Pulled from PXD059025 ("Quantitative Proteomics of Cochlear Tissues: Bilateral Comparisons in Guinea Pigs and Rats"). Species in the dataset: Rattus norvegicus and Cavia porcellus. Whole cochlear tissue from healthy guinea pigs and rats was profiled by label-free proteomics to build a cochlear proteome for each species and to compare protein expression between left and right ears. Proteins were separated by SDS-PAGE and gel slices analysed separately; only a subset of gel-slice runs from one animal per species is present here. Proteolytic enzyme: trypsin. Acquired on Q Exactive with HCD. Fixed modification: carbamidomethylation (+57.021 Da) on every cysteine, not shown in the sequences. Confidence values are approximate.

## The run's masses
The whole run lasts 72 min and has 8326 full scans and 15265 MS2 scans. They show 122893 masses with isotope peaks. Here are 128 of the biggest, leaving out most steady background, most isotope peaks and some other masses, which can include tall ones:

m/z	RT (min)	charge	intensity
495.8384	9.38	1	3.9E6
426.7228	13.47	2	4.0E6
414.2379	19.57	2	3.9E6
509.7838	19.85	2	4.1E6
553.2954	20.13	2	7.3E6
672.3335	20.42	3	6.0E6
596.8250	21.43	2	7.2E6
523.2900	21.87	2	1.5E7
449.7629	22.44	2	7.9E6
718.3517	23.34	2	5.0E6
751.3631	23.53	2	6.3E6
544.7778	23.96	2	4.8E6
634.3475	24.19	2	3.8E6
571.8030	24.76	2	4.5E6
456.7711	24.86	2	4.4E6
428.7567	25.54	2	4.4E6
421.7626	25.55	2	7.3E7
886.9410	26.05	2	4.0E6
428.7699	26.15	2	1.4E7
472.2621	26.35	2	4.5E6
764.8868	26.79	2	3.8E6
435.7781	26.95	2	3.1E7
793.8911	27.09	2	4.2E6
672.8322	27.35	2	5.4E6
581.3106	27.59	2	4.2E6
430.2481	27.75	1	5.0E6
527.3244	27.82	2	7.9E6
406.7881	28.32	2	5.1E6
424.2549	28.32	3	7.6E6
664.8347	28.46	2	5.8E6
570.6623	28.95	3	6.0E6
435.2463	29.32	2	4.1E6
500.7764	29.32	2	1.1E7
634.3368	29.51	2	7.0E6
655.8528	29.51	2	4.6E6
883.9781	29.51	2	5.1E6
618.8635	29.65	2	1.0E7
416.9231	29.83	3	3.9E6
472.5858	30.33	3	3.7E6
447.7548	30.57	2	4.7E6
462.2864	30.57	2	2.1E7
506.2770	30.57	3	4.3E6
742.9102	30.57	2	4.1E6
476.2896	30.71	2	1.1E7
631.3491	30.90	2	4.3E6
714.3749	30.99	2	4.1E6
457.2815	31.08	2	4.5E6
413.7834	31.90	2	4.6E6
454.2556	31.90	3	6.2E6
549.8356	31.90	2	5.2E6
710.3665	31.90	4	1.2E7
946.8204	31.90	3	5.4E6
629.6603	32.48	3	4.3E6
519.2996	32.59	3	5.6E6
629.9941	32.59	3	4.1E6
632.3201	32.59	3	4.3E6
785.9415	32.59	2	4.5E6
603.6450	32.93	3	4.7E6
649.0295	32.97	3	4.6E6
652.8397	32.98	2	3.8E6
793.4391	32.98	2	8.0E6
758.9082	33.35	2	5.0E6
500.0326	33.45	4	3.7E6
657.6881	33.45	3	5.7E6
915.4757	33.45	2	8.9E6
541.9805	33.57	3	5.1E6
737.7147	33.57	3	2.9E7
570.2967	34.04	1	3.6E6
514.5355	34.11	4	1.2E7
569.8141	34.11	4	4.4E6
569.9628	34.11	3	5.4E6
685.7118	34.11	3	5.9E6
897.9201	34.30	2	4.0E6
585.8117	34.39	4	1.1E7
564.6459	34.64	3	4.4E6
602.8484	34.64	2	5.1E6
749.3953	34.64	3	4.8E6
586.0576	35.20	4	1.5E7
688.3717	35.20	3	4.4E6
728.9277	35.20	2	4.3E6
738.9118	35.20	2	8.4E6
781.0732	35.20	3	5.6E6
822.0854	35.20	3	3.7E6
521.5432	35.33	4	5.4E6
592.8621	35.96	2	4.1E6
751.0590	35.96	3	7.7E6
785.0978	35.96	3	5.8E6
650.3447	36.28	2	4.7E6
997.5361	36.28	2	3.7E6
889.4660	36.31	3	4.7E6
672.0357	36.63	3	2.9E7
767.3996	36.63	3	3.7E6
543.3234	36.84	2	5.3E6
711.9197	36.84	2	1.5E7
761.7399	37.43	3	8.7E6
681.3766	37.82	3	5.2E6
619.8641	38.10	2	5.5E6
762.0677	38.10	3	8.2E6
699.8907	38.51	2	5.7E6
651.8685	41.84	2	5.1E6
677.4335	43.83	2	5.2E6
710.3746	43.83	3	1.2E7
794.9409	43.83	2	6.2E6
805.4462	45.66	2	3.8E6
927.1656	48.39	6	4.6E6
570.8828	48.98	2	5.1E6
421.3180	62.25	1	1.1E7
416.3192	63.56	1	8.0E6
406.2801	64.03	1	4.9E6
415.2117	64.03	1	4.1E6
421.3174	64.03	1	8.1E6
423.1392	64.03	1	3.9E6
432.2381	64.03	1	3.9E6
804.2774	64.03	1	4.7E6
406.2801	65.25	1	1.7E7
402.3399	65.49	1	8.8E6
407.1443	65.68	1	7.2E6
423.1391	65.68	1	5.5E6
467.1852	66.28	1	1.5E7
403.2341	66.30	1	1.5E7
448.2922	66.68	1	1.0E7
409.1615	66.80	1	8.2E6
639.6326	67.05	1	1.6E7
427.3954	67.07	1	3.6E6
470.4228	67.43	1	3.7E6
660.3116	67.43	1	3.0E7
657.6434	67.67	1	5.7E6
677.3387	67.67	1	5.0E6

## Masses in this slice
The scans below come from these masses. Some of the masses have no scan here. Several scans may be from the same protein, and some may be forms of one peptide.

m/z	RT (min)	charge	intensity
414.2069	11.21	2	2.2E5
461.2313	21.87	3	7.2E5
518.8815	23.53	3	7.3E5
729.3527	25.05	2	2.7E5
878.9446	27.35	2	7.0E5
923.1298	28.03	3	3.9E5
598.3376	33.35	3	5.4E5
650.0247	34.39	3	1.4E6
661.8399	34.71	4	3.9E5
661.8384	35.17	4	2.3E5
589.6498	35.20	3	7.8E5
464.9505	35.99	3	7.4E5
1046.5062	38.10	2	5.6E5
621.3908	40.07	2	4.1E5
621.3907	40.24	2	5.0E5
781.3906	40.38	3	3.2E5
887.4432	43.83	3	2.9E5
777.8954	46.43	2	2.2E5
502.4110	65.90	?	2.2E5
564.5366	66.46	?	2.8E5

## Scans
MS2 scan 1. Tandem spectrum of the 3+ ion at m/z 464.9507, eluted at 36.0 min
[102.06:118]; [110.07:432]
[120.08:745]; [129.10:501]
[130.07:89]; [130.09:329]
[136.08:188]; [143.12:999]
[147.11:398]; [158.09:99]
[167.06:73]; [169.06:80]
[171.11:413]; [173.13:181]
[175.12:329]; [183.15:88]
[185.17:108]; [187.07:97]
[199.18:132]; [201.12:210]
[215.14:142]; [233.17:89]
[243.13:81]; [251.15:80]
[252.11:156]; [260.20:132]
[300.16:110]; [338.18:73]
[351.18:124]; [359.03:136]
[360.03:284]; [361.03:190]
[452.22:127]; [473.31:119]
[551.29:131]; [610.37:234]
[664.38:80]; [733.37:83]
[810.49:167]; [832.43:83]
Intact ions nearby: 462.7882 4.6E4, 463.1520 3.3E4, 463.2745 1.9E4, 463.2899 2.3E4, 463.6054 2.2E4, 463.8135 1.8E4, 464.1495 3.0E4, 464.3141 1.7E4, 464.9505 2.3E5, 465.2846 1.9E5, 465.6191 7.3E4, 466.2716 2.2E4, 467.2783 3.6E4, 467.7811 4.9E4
Interpreted peaks: 147.11 [y1 +K]; 260.20 [y2 +L]; 473.31 [y4 +NV]; 610.37 [y5 +H]; 810.49 [y7 +SL]; 171.11 [b2 +LG]; 129.10 [y1-H2O]; 130.09 [y1-NH3]; 143.12 [a2]; 300.16 [internal-GIE]; 338.18 [internal-SLH]; 351.18 [internal-HNV]; 452.22 [internal-SLHN]; 102.06 [imm E]; 110.07 [imm H]
Leading candidate: LGIEGLSLHNVLK
Match probability: 99%
Source protein: UDP-glucose:glycoprotein glucosyltransferase 1 (UGGT1, H0VJA5, Cavia porcellus)

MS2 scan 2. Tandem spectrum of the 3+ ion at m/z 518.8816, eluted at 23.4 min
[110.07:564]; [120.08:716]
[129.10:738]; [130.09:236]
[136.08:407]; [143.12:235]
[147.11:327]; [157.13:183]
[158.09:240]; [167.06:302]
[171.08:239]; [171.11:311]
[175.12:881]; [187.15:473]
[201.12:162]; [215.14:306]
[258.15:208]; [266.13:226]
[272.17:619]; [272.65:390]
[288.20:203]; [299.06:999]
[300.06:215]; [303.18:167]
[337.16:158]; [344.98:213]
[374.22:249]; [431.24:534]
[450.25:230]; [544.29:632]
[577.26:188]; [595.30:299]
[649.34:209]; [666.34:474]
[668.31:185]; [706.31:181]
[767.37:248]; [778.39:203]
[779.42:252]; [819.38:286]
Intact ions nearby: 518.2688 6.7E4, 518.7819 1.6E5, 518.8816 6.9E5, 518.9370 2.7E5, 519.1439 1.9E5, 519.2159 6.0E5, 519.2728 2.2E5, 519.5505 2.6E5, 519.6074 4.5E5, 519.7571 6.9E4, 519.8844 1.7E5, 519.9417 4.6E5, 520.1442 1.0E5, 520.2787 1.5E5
Interpreted peaks: nothing assigned
Leading candidate: unassigned
Part of the spectrum fits: HQALQAEIAGHEPR (3+), giving 175.12 [y1]; 266.13 [b2]; 272.17 [y2]; 337.16 [b3]; 450.25 [b4]; 595.30 [y5]; 649.34 [b6]; 666.34 [y6]; 778.39 [b7]; 779.42 [y7]

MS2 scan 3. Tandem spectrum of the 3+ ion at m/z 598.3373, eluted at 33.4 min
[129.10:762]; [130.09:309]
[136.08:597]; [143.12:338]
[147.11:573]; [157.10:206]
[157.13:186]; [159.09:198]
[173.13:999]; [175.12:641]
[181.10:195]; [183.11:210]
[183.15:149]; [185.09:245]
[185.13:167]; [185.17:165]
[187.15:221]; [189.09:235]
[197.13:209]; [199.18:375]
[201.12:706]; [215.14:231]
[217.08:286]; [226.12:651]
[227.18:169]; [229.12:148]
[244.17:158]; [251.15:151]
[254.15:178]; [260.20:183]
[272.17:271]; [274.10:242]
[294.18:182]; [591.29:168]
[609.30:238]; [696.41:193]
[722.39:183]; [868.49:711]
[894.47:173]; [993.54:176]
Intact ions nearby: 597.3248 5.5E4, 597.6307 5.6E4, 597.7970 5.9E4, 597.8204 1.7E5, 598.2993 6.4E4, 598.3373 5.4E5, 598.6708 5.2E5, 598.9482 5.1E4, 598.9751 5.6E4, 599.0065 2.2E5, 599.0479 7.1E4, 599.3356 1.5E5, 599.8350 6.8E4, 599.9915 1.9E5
Interpreted peaks: 147.11 [y1 +K]; 260.20 [y2 +I]; 868.49 [y8]; 201.12 [b2 +SL]; 129.10 [y1-H2O]; 130.09 [y1-NH3]; 183.11 [b2-H2O]; 173.13 [a2]; 274.10 [internal-SEG]; 609.30 [internal-PSVSTH]
Leading candidate: SLSEGLPQIPSVSTHIK
Match probability: 70%
Could also be: something unlisted, probability 30%
Source protein: IF rod domain-containing protein (Nefh, H0W8Q3, Cavia porcellus), if the peptide is right

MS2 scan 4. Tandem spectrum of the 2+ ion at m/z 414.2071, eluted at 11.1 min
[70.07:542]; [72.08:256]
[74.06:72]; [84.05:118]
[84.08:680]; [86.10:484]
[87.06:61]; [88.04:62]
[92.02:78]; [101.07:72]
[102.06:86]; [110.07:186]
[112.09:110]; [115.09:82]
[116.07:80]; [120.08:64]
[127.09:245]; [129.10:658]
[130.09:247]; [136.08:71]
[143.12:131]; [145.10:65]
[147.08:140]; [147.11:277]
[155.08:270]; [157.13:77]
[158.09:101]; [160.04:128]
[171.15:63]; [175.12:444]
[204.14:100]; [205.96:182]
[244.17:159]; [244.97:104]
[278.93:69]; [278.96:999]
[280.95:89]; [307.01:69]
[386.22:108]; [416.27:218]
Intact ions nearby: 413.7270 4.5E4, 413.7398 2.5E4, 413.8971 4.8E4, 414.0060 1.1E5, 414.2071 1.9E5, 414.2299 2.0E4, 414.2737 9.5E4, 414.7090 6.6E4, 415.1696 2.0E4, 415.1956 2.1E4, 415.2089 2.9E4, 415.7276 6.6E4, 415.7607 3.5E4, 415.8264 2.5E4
Interpreted peaks: 175.12 [y1 +R]; 386.22 [y3 +PN]; 155.08 [b2 +GP]; 158.09 [y1-NH3]; 127.09 [a2]; 70.07 [imm P]; 84.05 [imm E-H2O]; 87.06 [imm N]; 102.06 [imm E]; 112.09 [imm R-NH3]
Leading candidate: GPASEPNR
Match probability: 80%
Could also be: something unlisted, probability 20%
Source protein: CEA cell adhesion molecule 16, tectorial membrane component (CEACAM16, H0W5K3, Cavia porcellus), if the peptide is right

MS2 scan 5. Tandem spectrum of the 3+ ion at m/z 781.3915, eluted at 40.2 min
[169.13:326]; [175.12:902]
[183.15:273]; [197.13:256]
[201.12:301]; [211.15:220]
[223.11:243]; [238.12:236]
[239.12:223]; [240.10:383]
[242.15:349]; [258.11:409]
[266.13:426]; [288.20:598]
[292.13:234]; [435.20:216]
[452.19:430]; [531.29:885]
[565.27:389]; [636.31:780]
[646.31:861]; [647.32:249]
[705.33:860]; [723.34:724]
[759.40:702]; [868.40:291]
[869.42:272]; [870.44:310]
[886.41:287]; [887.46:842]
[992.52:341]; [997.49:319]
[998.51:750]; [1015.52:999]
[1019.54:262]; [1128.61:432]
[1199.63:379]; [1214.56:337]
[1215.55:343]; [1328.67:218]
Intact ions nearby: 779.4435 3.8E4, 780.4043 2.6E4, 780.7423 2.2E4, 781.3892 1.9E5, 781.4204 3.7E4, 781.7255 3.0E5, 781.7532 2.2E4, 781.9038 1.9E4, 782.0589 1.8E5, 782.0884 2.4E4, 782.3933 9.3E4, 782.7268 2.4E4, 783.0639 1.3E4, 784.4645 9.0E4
Interpreted peaks: 175.12 [y1 +R]; 288.20 [y2 +L]; 531.29 [y4 +NE]; 646.31 [y5 +D]; 759.40 [y6 +L]; 887.46 [y7 +Q]; 1015.52 [y8 +Q]; 1128.61 [y9 +I]; 1199.63 [y10 +A]; 1328.67 [y11 +E]; 266.13 [b2 +HQ]; 452.19 [b4 +AD]; 565.27 [b5 +I]; 636.31 [b6 +A]; 723.34 [b7 +S]; 886.41 [b8 +Y]; 1214.56 [b11 +QEA]; 870.44 [y7-NH3]; 998.51 [y8-NH3]; 705.33 [b7-H2O]; 868.40 [b8-H2O]; 240.10 [internal-QE-H2O]; 242.15 [internal-IQ]; 258.11 [internal-QE]; 292.13 [internal-YQ]
Leading candidate: HQADIASYQEAIQQLDNELR
Match probability: 99%
Source protein: IF rod domain-containing protein (Nefh, H0W8Q3, Cavia porcellus)

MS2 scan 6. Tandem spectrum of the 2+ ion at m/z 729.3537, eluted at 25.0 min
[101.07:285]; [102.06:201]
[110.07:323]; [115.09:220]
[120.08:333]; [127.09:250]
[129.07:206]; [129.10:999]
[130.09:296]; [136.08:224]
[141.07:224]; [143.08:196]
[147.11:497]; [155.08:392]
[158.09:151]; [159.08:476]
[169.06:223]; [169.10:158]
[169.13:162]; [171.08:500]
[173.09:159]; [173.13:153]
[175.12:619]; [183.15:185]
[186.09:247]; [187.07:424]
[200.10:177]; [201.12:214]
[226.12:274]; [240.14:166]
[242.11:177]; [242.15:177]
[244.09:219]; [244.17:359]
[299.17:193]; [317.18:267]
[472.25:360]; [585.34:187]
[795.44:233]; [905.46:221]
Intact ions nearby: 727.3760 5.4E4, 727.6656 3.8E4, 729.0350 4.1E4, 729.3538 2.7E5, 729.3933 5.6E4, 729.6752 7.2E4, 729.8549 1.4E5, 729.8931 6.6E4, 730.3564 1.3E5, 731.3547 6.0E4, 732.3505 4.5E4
Interpreted peaks: 147.11 [y1 +K]; 244.17 [y2 +P]; 472.25 [y5 +GGN]; 585.34 [y6 +I]; 187.07 [b2 +DA]; 244.09 [b3 +G]; 129.10 [y1-H2O]; 130.09 [y1-NH3]; 795.44 [y8-H2O]; 169.06 [b2-H2O]; 159.08 [a2]
Leading candidate: DAGDANTDLIGGNPK
Match probability: 90%
Source protein: Monocarboxylate transporter 1 (SLC16A1, H0W523, Cavia porcellus)

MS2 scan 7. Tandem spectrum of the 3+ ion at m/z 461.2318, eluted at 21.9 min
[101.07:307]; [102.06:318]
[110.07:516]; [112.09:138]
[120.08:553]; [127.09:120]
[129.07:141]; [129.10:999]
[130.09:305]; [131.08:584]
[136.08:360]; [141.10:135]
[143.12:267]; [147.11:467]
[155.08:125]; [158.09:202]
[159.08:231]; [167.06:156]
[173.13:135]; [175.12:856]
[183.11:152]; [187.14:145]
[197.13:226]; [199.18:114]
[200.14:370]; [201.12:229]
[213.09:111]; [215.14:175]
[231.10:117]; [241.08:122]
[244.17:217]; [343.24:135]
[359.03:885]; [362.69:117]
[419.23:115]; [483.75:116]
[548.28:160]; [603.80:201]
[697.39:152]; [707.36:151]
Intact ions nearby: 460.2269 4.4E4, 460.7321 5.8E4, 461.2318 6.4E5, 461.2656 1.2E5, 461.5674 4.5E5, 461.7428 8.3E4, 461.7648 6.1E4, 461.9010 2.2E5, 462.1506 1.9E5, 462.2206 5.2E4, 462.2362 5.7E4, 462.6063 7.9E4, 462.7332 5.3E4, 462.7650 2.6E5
Interpreted peaks: 175.12 [y1 +R]; 362.69 [y5^2]; 419.23 [y6^2 +I]; 483.75 [y7^2 +E]; 548.28 [y8^2 +E]; 159.08 [b2 +SA]; 158.09 [y1-NH3]; 707.36 [y5-NH3]; 603.80 [y9-NH3^2]; 131.08 [a2]; 101.07 [imm Q]; 102.06 [imm E]; 112.09 [imm R-NH3]; 136.08 [imm Y]
Leading candidate: SAQEEITEYRR
Match probability: 99%
Source protein: IF rod domain-containing protein (Nefh, H0W8Q3, Cavia porcellus)

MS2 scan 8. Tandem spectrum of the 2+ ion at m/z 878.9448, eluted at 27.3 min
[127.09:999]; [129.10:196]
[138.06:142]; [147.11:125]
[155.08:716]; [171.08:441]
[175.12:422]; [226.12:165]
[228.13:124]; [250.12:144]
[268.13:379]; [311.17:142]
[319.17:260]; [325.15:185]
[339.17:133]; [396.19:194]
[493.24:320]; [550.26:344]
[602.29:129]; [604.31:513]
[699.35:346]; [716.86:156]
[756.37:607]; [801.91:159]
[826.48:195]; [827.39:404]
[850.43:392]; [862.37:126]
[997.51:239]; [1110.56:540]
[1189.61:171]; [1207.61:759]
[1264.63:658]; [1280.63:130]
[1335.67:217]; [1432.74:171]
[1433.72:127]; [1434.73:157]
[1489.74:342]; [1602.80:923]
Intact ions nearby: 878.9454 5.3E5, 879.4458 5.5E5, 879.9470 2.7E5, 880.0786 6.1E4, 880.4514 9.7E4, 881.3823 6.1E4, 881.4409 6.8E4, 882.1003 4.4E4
Interpreted peaks: nothing assigned
Leading candidate: not identified

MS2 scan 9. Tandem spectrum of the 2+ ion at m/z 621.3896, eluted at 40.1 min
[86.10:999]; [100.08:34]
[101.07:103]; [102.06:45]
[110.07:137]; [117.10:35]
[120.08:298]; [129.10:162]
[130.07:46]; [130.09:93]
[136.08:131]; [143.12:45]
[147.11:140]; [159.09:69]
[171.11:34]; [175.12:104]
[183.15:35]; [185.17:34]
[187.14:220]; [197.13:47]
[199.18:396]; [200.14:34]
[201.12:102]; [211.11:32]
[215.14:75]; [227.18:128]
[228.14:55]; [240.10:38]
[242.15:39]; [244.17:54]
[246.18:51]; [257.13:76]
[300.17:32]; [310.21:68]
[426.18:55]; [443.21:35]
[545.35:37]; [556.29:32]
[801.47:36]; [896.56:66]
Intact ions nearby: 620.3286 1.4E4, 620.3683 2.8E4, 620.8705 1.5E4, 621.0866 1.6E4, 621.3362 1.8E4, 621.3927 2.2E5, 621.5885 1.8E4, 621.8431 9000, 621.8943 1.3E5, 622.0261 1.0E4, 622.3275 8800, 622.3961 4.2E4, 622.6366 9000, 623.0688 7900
Interpreted peaks: 147.11 [y1 +K]; 246.18 [y2 +V]; 545.35 [y4 +WL]; 801.47 [y6 +QQ]; 227.18 [b2 +LI]; 129.10 [y1-H2O]; 130.09 [y1-NH3]; 310.21 [b3-H2O]; 199.18 [a2]; 187.14 [internal-IT-CO]; 197.13 [internal-IT-H2O]; 215.14 [internal-IT]; 242.15 [internal-IQ]; 257.13 [internal-QQ]; 300.17 [internal-WL]; 443.21 [internal-QQW]; 556.29 [internal-IQQW]; 86.10 [imm L/I]; 101.07 [imm Q]; 159.09 [imm W]
Leading candidate: LITIQQWLVK
Match probability: 99%
Source protein: ATP synthase subunit a (ATPase 6, Q9TEG6, Cavia porcellus)

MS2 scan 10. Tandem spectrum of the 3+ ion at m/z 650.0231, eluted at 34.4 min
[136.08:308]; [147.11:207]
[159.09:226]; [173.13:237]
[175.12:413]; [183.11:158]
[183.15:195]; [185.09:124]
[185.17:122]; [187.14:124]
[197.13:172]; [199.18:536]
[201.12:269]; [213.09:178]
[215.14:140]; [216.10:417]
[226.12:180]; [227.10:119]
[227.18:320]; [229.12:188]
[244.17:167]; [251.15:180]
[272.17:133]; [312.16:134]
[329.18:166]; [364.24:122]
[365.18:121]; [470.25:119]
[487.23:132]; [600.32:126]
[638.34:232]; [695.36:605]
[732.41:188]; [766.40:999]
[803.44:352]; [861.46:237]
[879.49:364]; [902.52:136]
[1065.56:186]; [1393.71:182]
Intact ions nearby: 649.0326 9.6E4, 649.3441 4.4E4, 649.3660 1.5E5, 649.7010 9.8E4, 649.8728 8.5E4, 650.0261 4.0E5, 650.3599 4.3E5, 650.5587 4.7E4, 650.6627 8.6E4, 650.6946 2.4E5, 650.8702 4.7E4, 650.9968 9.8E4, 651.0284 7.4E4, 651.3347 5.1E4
Interpreted peaks: 175.12 [y1 +R]; 470.25 [y4 +HTG]; 638.34 [y6 +PA]; 695.36 [y7 +G]; 766.40 [y8 +A]; 879.49 [y9 +I]; 1065.56 [y10 +W]; 1393.71 [y14]; 227.18 [b2 +LL]; 199.18 [a2]; 173.13 [internal-LS-CO]; 183.11 [internal-LS-H2O]; 185.09 [internal-PS]; 201.12 [internal-LS]; 216.10 [internal-SQ]; 226.12 [internal-AGP]; 329.18 [internal-LSQ]; 159.09 [imm W]
Leading candidate: LLSQLPSGSWIAGPAHTGR
Match probability: 99%
Source protein: CEA cell adhesion molecule 16, tectorial membrane component (CEACAM16, H0W5K3, Cavia porcellus)

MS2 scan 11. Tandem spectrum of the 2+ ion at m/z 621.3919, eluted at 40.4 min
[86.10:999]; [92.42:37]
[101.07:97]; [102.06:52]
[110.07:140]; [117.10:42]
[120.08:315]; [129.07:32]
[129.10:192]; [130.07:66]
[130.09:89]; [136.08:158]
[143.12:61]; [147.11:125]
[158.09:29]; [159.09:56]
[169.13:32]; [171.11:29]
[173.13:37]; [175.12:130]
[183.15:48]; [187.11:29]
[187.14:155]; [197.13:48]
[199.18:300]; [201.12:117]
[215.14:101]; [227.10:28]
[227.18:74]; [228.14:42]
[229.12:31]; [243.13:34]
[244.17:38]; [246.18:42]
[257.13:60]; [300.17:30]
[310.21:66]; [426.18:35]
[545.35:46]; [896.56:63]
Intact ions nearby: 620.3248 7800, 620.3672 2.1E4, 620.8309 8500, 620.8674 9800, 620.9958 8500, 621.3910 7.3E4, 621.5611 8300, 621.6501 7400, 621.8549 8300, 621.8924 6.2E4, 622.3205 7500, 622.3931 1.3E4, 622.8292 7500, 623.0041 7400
The same precursor as scan 9 and at about the same time. The peaks in common include that scan's b2, y1, y2 and y4.
Interpreted peaks: 147.11 [y1 +K]; 246.18 [y2 +V]; 545.35 [y4 +WL]; 227.18 [b2 +LI]; 129.10 [y1-H2O]; 130.09 [y1-NH3]; 310.21 [b3-H2O]; 199.18 [a2]; 187.14 [internal-IT-CO]; 197.13 [internal-IT-H2O]; 215.14 [internal-IT]; 257.13 [internal-QQ]; 300.17 [internal-WL]; 86.10 [imm L/I]; 101.07 [imm Q]; 159.09 [imm W]
Leading candidate: LITIQQWLVK
Match probability: 90%
Source protein: ATP synthase subunit a (ATPase 6, Q9TEG6, Cavia porcellus)

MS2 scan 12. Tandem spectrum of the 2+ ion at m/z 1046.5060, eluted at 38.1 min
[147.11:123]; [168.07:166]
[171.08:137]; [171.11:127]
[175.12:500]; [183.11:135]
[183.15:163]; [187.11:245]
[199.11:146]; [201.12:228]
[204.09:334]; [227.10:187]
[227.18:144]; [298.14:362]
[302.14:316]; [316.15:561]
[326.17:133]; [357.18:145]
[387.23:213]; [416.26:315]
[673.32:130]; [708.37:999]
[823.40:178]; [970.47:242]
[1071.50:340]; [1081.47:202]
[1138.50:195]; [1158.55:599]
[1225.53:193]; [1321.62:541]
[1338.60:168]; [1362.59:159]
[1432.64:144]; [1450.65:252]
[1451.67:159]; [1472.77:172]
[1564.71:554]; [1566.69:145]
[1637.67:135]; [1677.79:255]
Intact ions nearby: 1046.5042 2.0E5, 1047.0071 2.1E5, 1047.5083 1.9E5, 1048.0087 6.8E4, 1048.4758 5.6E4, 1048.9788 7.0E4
Interpreted peaks: 175.12 [y1 +R]; 416.26 [y4 +GLA]; 708.37 [y6 +YE]; 823.40 [y7 +D]; 970.47 [y8 +F]; 1071.50 [y9 +T]; 1158.55 [y10 +S]; 1321.62 [y11 +Y]; 1450.65 [y12 +E]; 1564.71 [y13 +N]; 1677.79 [y14 +L]; 201.12 [b2 +LS]; 316.15 [b3 +D]; 1432.64 [y12-H2O]; 183.11 [b2-H2O]; 298.14 [b3-H2O]; 171.11 [internal-GL]; 302.14 [internal-SDV]; 357.18 [internal-LNE]
Leading candidate: LSDVLNEYSTFDYEGLAR
Match probability: 99%
Source protein: Alkaline phosphodiesterase I (ENPP1, H0VSW3, Cavia porcellus)

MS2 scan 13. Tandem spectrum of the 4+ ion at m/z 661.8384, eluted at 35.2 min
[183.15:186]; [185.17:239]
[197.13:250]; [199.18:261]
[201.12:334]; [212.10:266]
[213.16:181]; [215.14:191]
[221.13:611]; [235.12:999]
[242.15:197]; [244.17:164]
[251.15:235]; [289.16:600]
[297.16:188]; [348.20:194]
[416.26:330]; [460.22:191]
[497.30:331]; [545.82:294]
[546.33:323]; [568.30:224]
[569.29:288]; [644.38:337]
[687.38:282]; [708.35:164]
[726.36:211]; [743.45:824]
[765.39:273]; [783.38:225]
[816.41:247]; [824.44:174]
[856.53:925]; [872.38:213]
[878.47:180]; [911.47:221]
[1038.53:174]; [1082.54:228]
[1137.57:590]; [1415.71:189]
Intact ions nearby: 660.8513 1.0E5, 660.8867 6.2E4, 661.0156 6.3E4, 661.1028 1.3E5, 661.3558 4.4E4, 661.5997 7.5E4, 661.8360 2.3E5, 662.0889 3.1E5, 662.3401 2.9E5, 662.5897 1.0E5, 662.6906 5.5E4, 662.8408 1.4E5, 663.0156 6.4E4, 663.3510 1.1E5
Interpreted peaks: 289.16 [y2 +NR]; 687.38 [y6]; 824.44 [y7 +H]; 911.47 [y8 +S]; 1137.57 [y10 +PE]; 569.29 [y10^2]; 460.22 [b4]; 221.13 [a2]; 726.36 [internal-PNHYTI]
Leading candidate: TFPNHYTIVTGLYPESHGIIDNR
Match probability: 90%
Source protein: Alkaline phosphodiesterase I (ENPP1, H0VSW3, Cavia porcellus)

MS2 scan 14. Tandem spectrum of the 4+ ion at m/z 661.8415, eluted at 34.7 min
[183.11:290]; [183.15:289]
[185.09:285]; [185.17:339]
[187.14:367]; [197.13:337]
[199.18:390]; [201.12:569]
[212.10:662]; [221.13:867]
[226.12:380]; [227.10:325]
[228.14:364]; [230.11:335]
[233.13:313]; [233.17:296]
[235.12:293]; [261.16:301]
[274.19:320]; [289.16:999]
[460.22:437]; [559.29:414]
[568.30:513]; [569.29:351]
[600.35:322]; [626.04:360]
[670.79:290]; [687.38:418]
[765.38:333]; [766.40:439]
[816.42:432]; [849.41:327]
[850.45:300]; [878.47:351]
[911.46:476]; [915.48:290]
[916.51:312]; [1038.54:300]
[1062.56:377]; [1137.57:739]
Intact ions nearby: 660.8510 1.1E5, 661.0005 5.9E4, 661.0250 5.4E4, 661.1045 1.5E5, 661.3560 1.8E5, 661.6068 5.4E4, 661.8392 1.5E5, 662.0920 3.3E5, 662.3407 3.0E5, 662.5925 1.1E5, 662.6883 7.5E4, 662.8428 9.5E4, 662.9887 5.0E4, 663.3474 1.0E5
Same precursor as scan 13 and at about the same time. Shared peaks include that scan's b4, y2, y6, y8, y10 and y10^2.
Interpreted peaks: 289.16 [y2 +NR]; 687.38 [y6]; 911.46 [y8 +SH]; 1137.57 [y10 +PE]; 569.29 [y10^2]; 460.22 [b4]; 221.13 [a2]
Leading candidate: TFPNHYTIVTGLYPESHGIIDNR
Match probability: 60%
Could also be: something unlisted, probability 40%
Source protein: Alkaline phosphodiesterase I (ENPP1, H0VSW3, Cavia porcellus), if the peptide is right

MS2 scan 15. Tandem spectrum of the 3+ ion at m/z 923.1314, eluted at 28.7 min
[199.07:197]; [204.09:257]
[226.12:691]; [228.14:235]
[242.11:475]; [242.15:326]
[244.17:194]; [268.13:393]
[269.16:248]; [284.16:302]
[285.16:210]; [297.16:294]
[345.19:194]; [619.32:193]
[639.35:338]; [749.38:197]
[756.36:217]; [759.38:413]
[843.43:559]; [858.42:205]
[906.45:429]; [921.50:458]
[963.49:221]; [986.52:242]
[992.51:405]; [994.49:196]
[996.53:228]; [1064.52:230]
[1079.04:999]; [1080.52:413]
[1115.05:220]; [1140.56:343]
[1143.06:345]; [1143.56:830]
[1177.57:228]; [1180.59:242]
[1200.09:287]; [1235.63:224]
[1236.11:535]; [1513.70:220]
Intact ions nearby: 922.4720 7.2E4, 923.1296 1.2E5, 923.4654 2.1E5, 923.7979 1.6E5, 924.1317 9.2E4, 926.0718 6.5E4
Interpreted peaks: nothing assigned
Leading candidate: no peptide assigned

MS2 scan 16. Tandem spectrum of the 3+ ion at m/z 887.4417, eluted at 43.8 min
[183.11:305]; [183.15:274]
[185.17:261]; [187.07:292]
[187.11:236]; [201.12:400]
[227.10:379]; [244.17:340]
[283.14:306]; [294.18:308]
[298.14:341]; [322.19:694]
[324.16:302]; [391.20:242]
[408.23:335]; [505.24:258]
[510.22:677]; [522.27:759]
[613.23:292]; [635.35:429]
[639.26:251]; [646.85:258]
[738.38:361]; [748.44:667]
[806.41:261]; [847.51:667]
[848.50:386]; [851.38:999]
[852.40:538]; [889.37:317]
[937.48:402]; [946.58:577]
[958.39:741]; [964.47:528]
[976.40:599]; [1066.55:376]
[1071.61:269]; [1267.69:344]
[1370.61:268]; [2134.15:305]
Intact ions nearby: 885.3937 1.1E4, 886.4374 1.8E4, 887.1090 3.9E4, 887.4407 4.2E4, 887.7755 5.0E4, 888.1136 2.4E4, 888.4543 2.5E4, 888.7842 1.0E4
Interpreted peaks: 294.18 [y2 +FK]; 408.23 [y3 +N]; 522.27 [y4 +N]; 635.35 [y5 +L]; 748.44 [y6 +I]; 847.51 [y7 +V]; 946.58 [y8 +V]; 889.37 [b8]; 976.40 [b9 +S]; 1370.61 [b13]; 391.20 [y3-NH3]; 505.24 [y4-NH3]; 958.39 [b9-H2O]; 298.14 [internal-PEA]; 324.16 [internal-PPE]; 510.22 [internal-PPEAD]; 639.26 [internal-PPEADE]
Leading candidate: IYSHDGTDSPPEADEVVVILNNFK at M+1
Match probability: 90%
Source protein: UDP-glucose:glycoprotein glucosyltransferase 1 (UGGT1, H0VJA5, Cavia porcellus)

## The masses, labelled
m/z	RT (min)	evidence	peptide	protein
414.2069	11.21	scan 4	GPASEPNR (uncertain)	CEACAM16, if the peptide is right
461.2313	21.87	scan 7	SAQEEITEYRR	Nefh
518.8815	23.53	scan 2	unassigned	-
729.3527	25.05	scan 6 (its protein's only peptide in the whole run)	DAGDANTDLIGGNPK	SLC16A1 (rests on one peptide)
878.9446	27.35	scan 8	unassigned	-
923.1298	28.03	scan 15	unassigned	-
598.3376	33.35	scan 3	SLSEGLPQIPSVSTHIK (uncertain)	Nefh, if the peptide is right
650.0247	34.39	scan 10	LLSQLPSGSWIAGPAHTGR	CEACAM16
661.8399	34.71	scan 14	TFPNHYTIVTGLYPESHGIIDNR (uncertain)	ENPP1, if the peptide is right
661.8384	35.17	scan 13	TFPNHYTIVTGLYPESHGIIDNR	ENPP1
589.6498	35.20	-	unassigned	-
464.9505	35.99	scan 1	LGIEGLSLHNVLK	UGGT1
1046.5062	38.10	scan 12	LSDVLNEYSTFDYEGLAR	ENPP1
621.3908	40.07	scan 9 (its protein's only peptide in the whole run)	LITIQQWLVK	ATPase 6 (rests on one peptide)
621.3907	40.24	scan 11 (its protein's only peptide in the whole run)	LITIQQWLVK	ATPase 6 (rests on one peptide)
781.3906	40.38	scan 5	HQADIASYQEAIQQLDNELR	Nefh
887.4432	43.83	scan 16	IYSHDGTDSPPEADEVVVILNNFK at M+1	UGGT1
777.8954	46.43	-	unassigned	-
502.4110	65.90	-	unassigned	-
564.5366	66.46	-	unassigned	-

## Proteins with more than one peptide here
- Scans 1 and 16: 2 peptides of UDP-glucose:glycoprotein glucosyltransferase 1 (UGGT1, H0VJA5, Cavia porcellus). These scans cover residues 427-439 and 1109-1132 of its 1487 residues.
- Scans 5 and 7: 2 peptides of IF rod domain-containing protein (Nefh, H0W8Q3, Cavia porcellus). These scans cover residues 294-304 and 334-353 of its 1064 residues. Scan 3 may belong here too.
- Scans 12 and 13: 2 peptides of Alkaline phosphodiesterase I (ENPP1, H0VSW3, Cavia porcellus). These scans cover residues 231-253 and 434-451 of its 900 residues. Scan 14 may belong here too.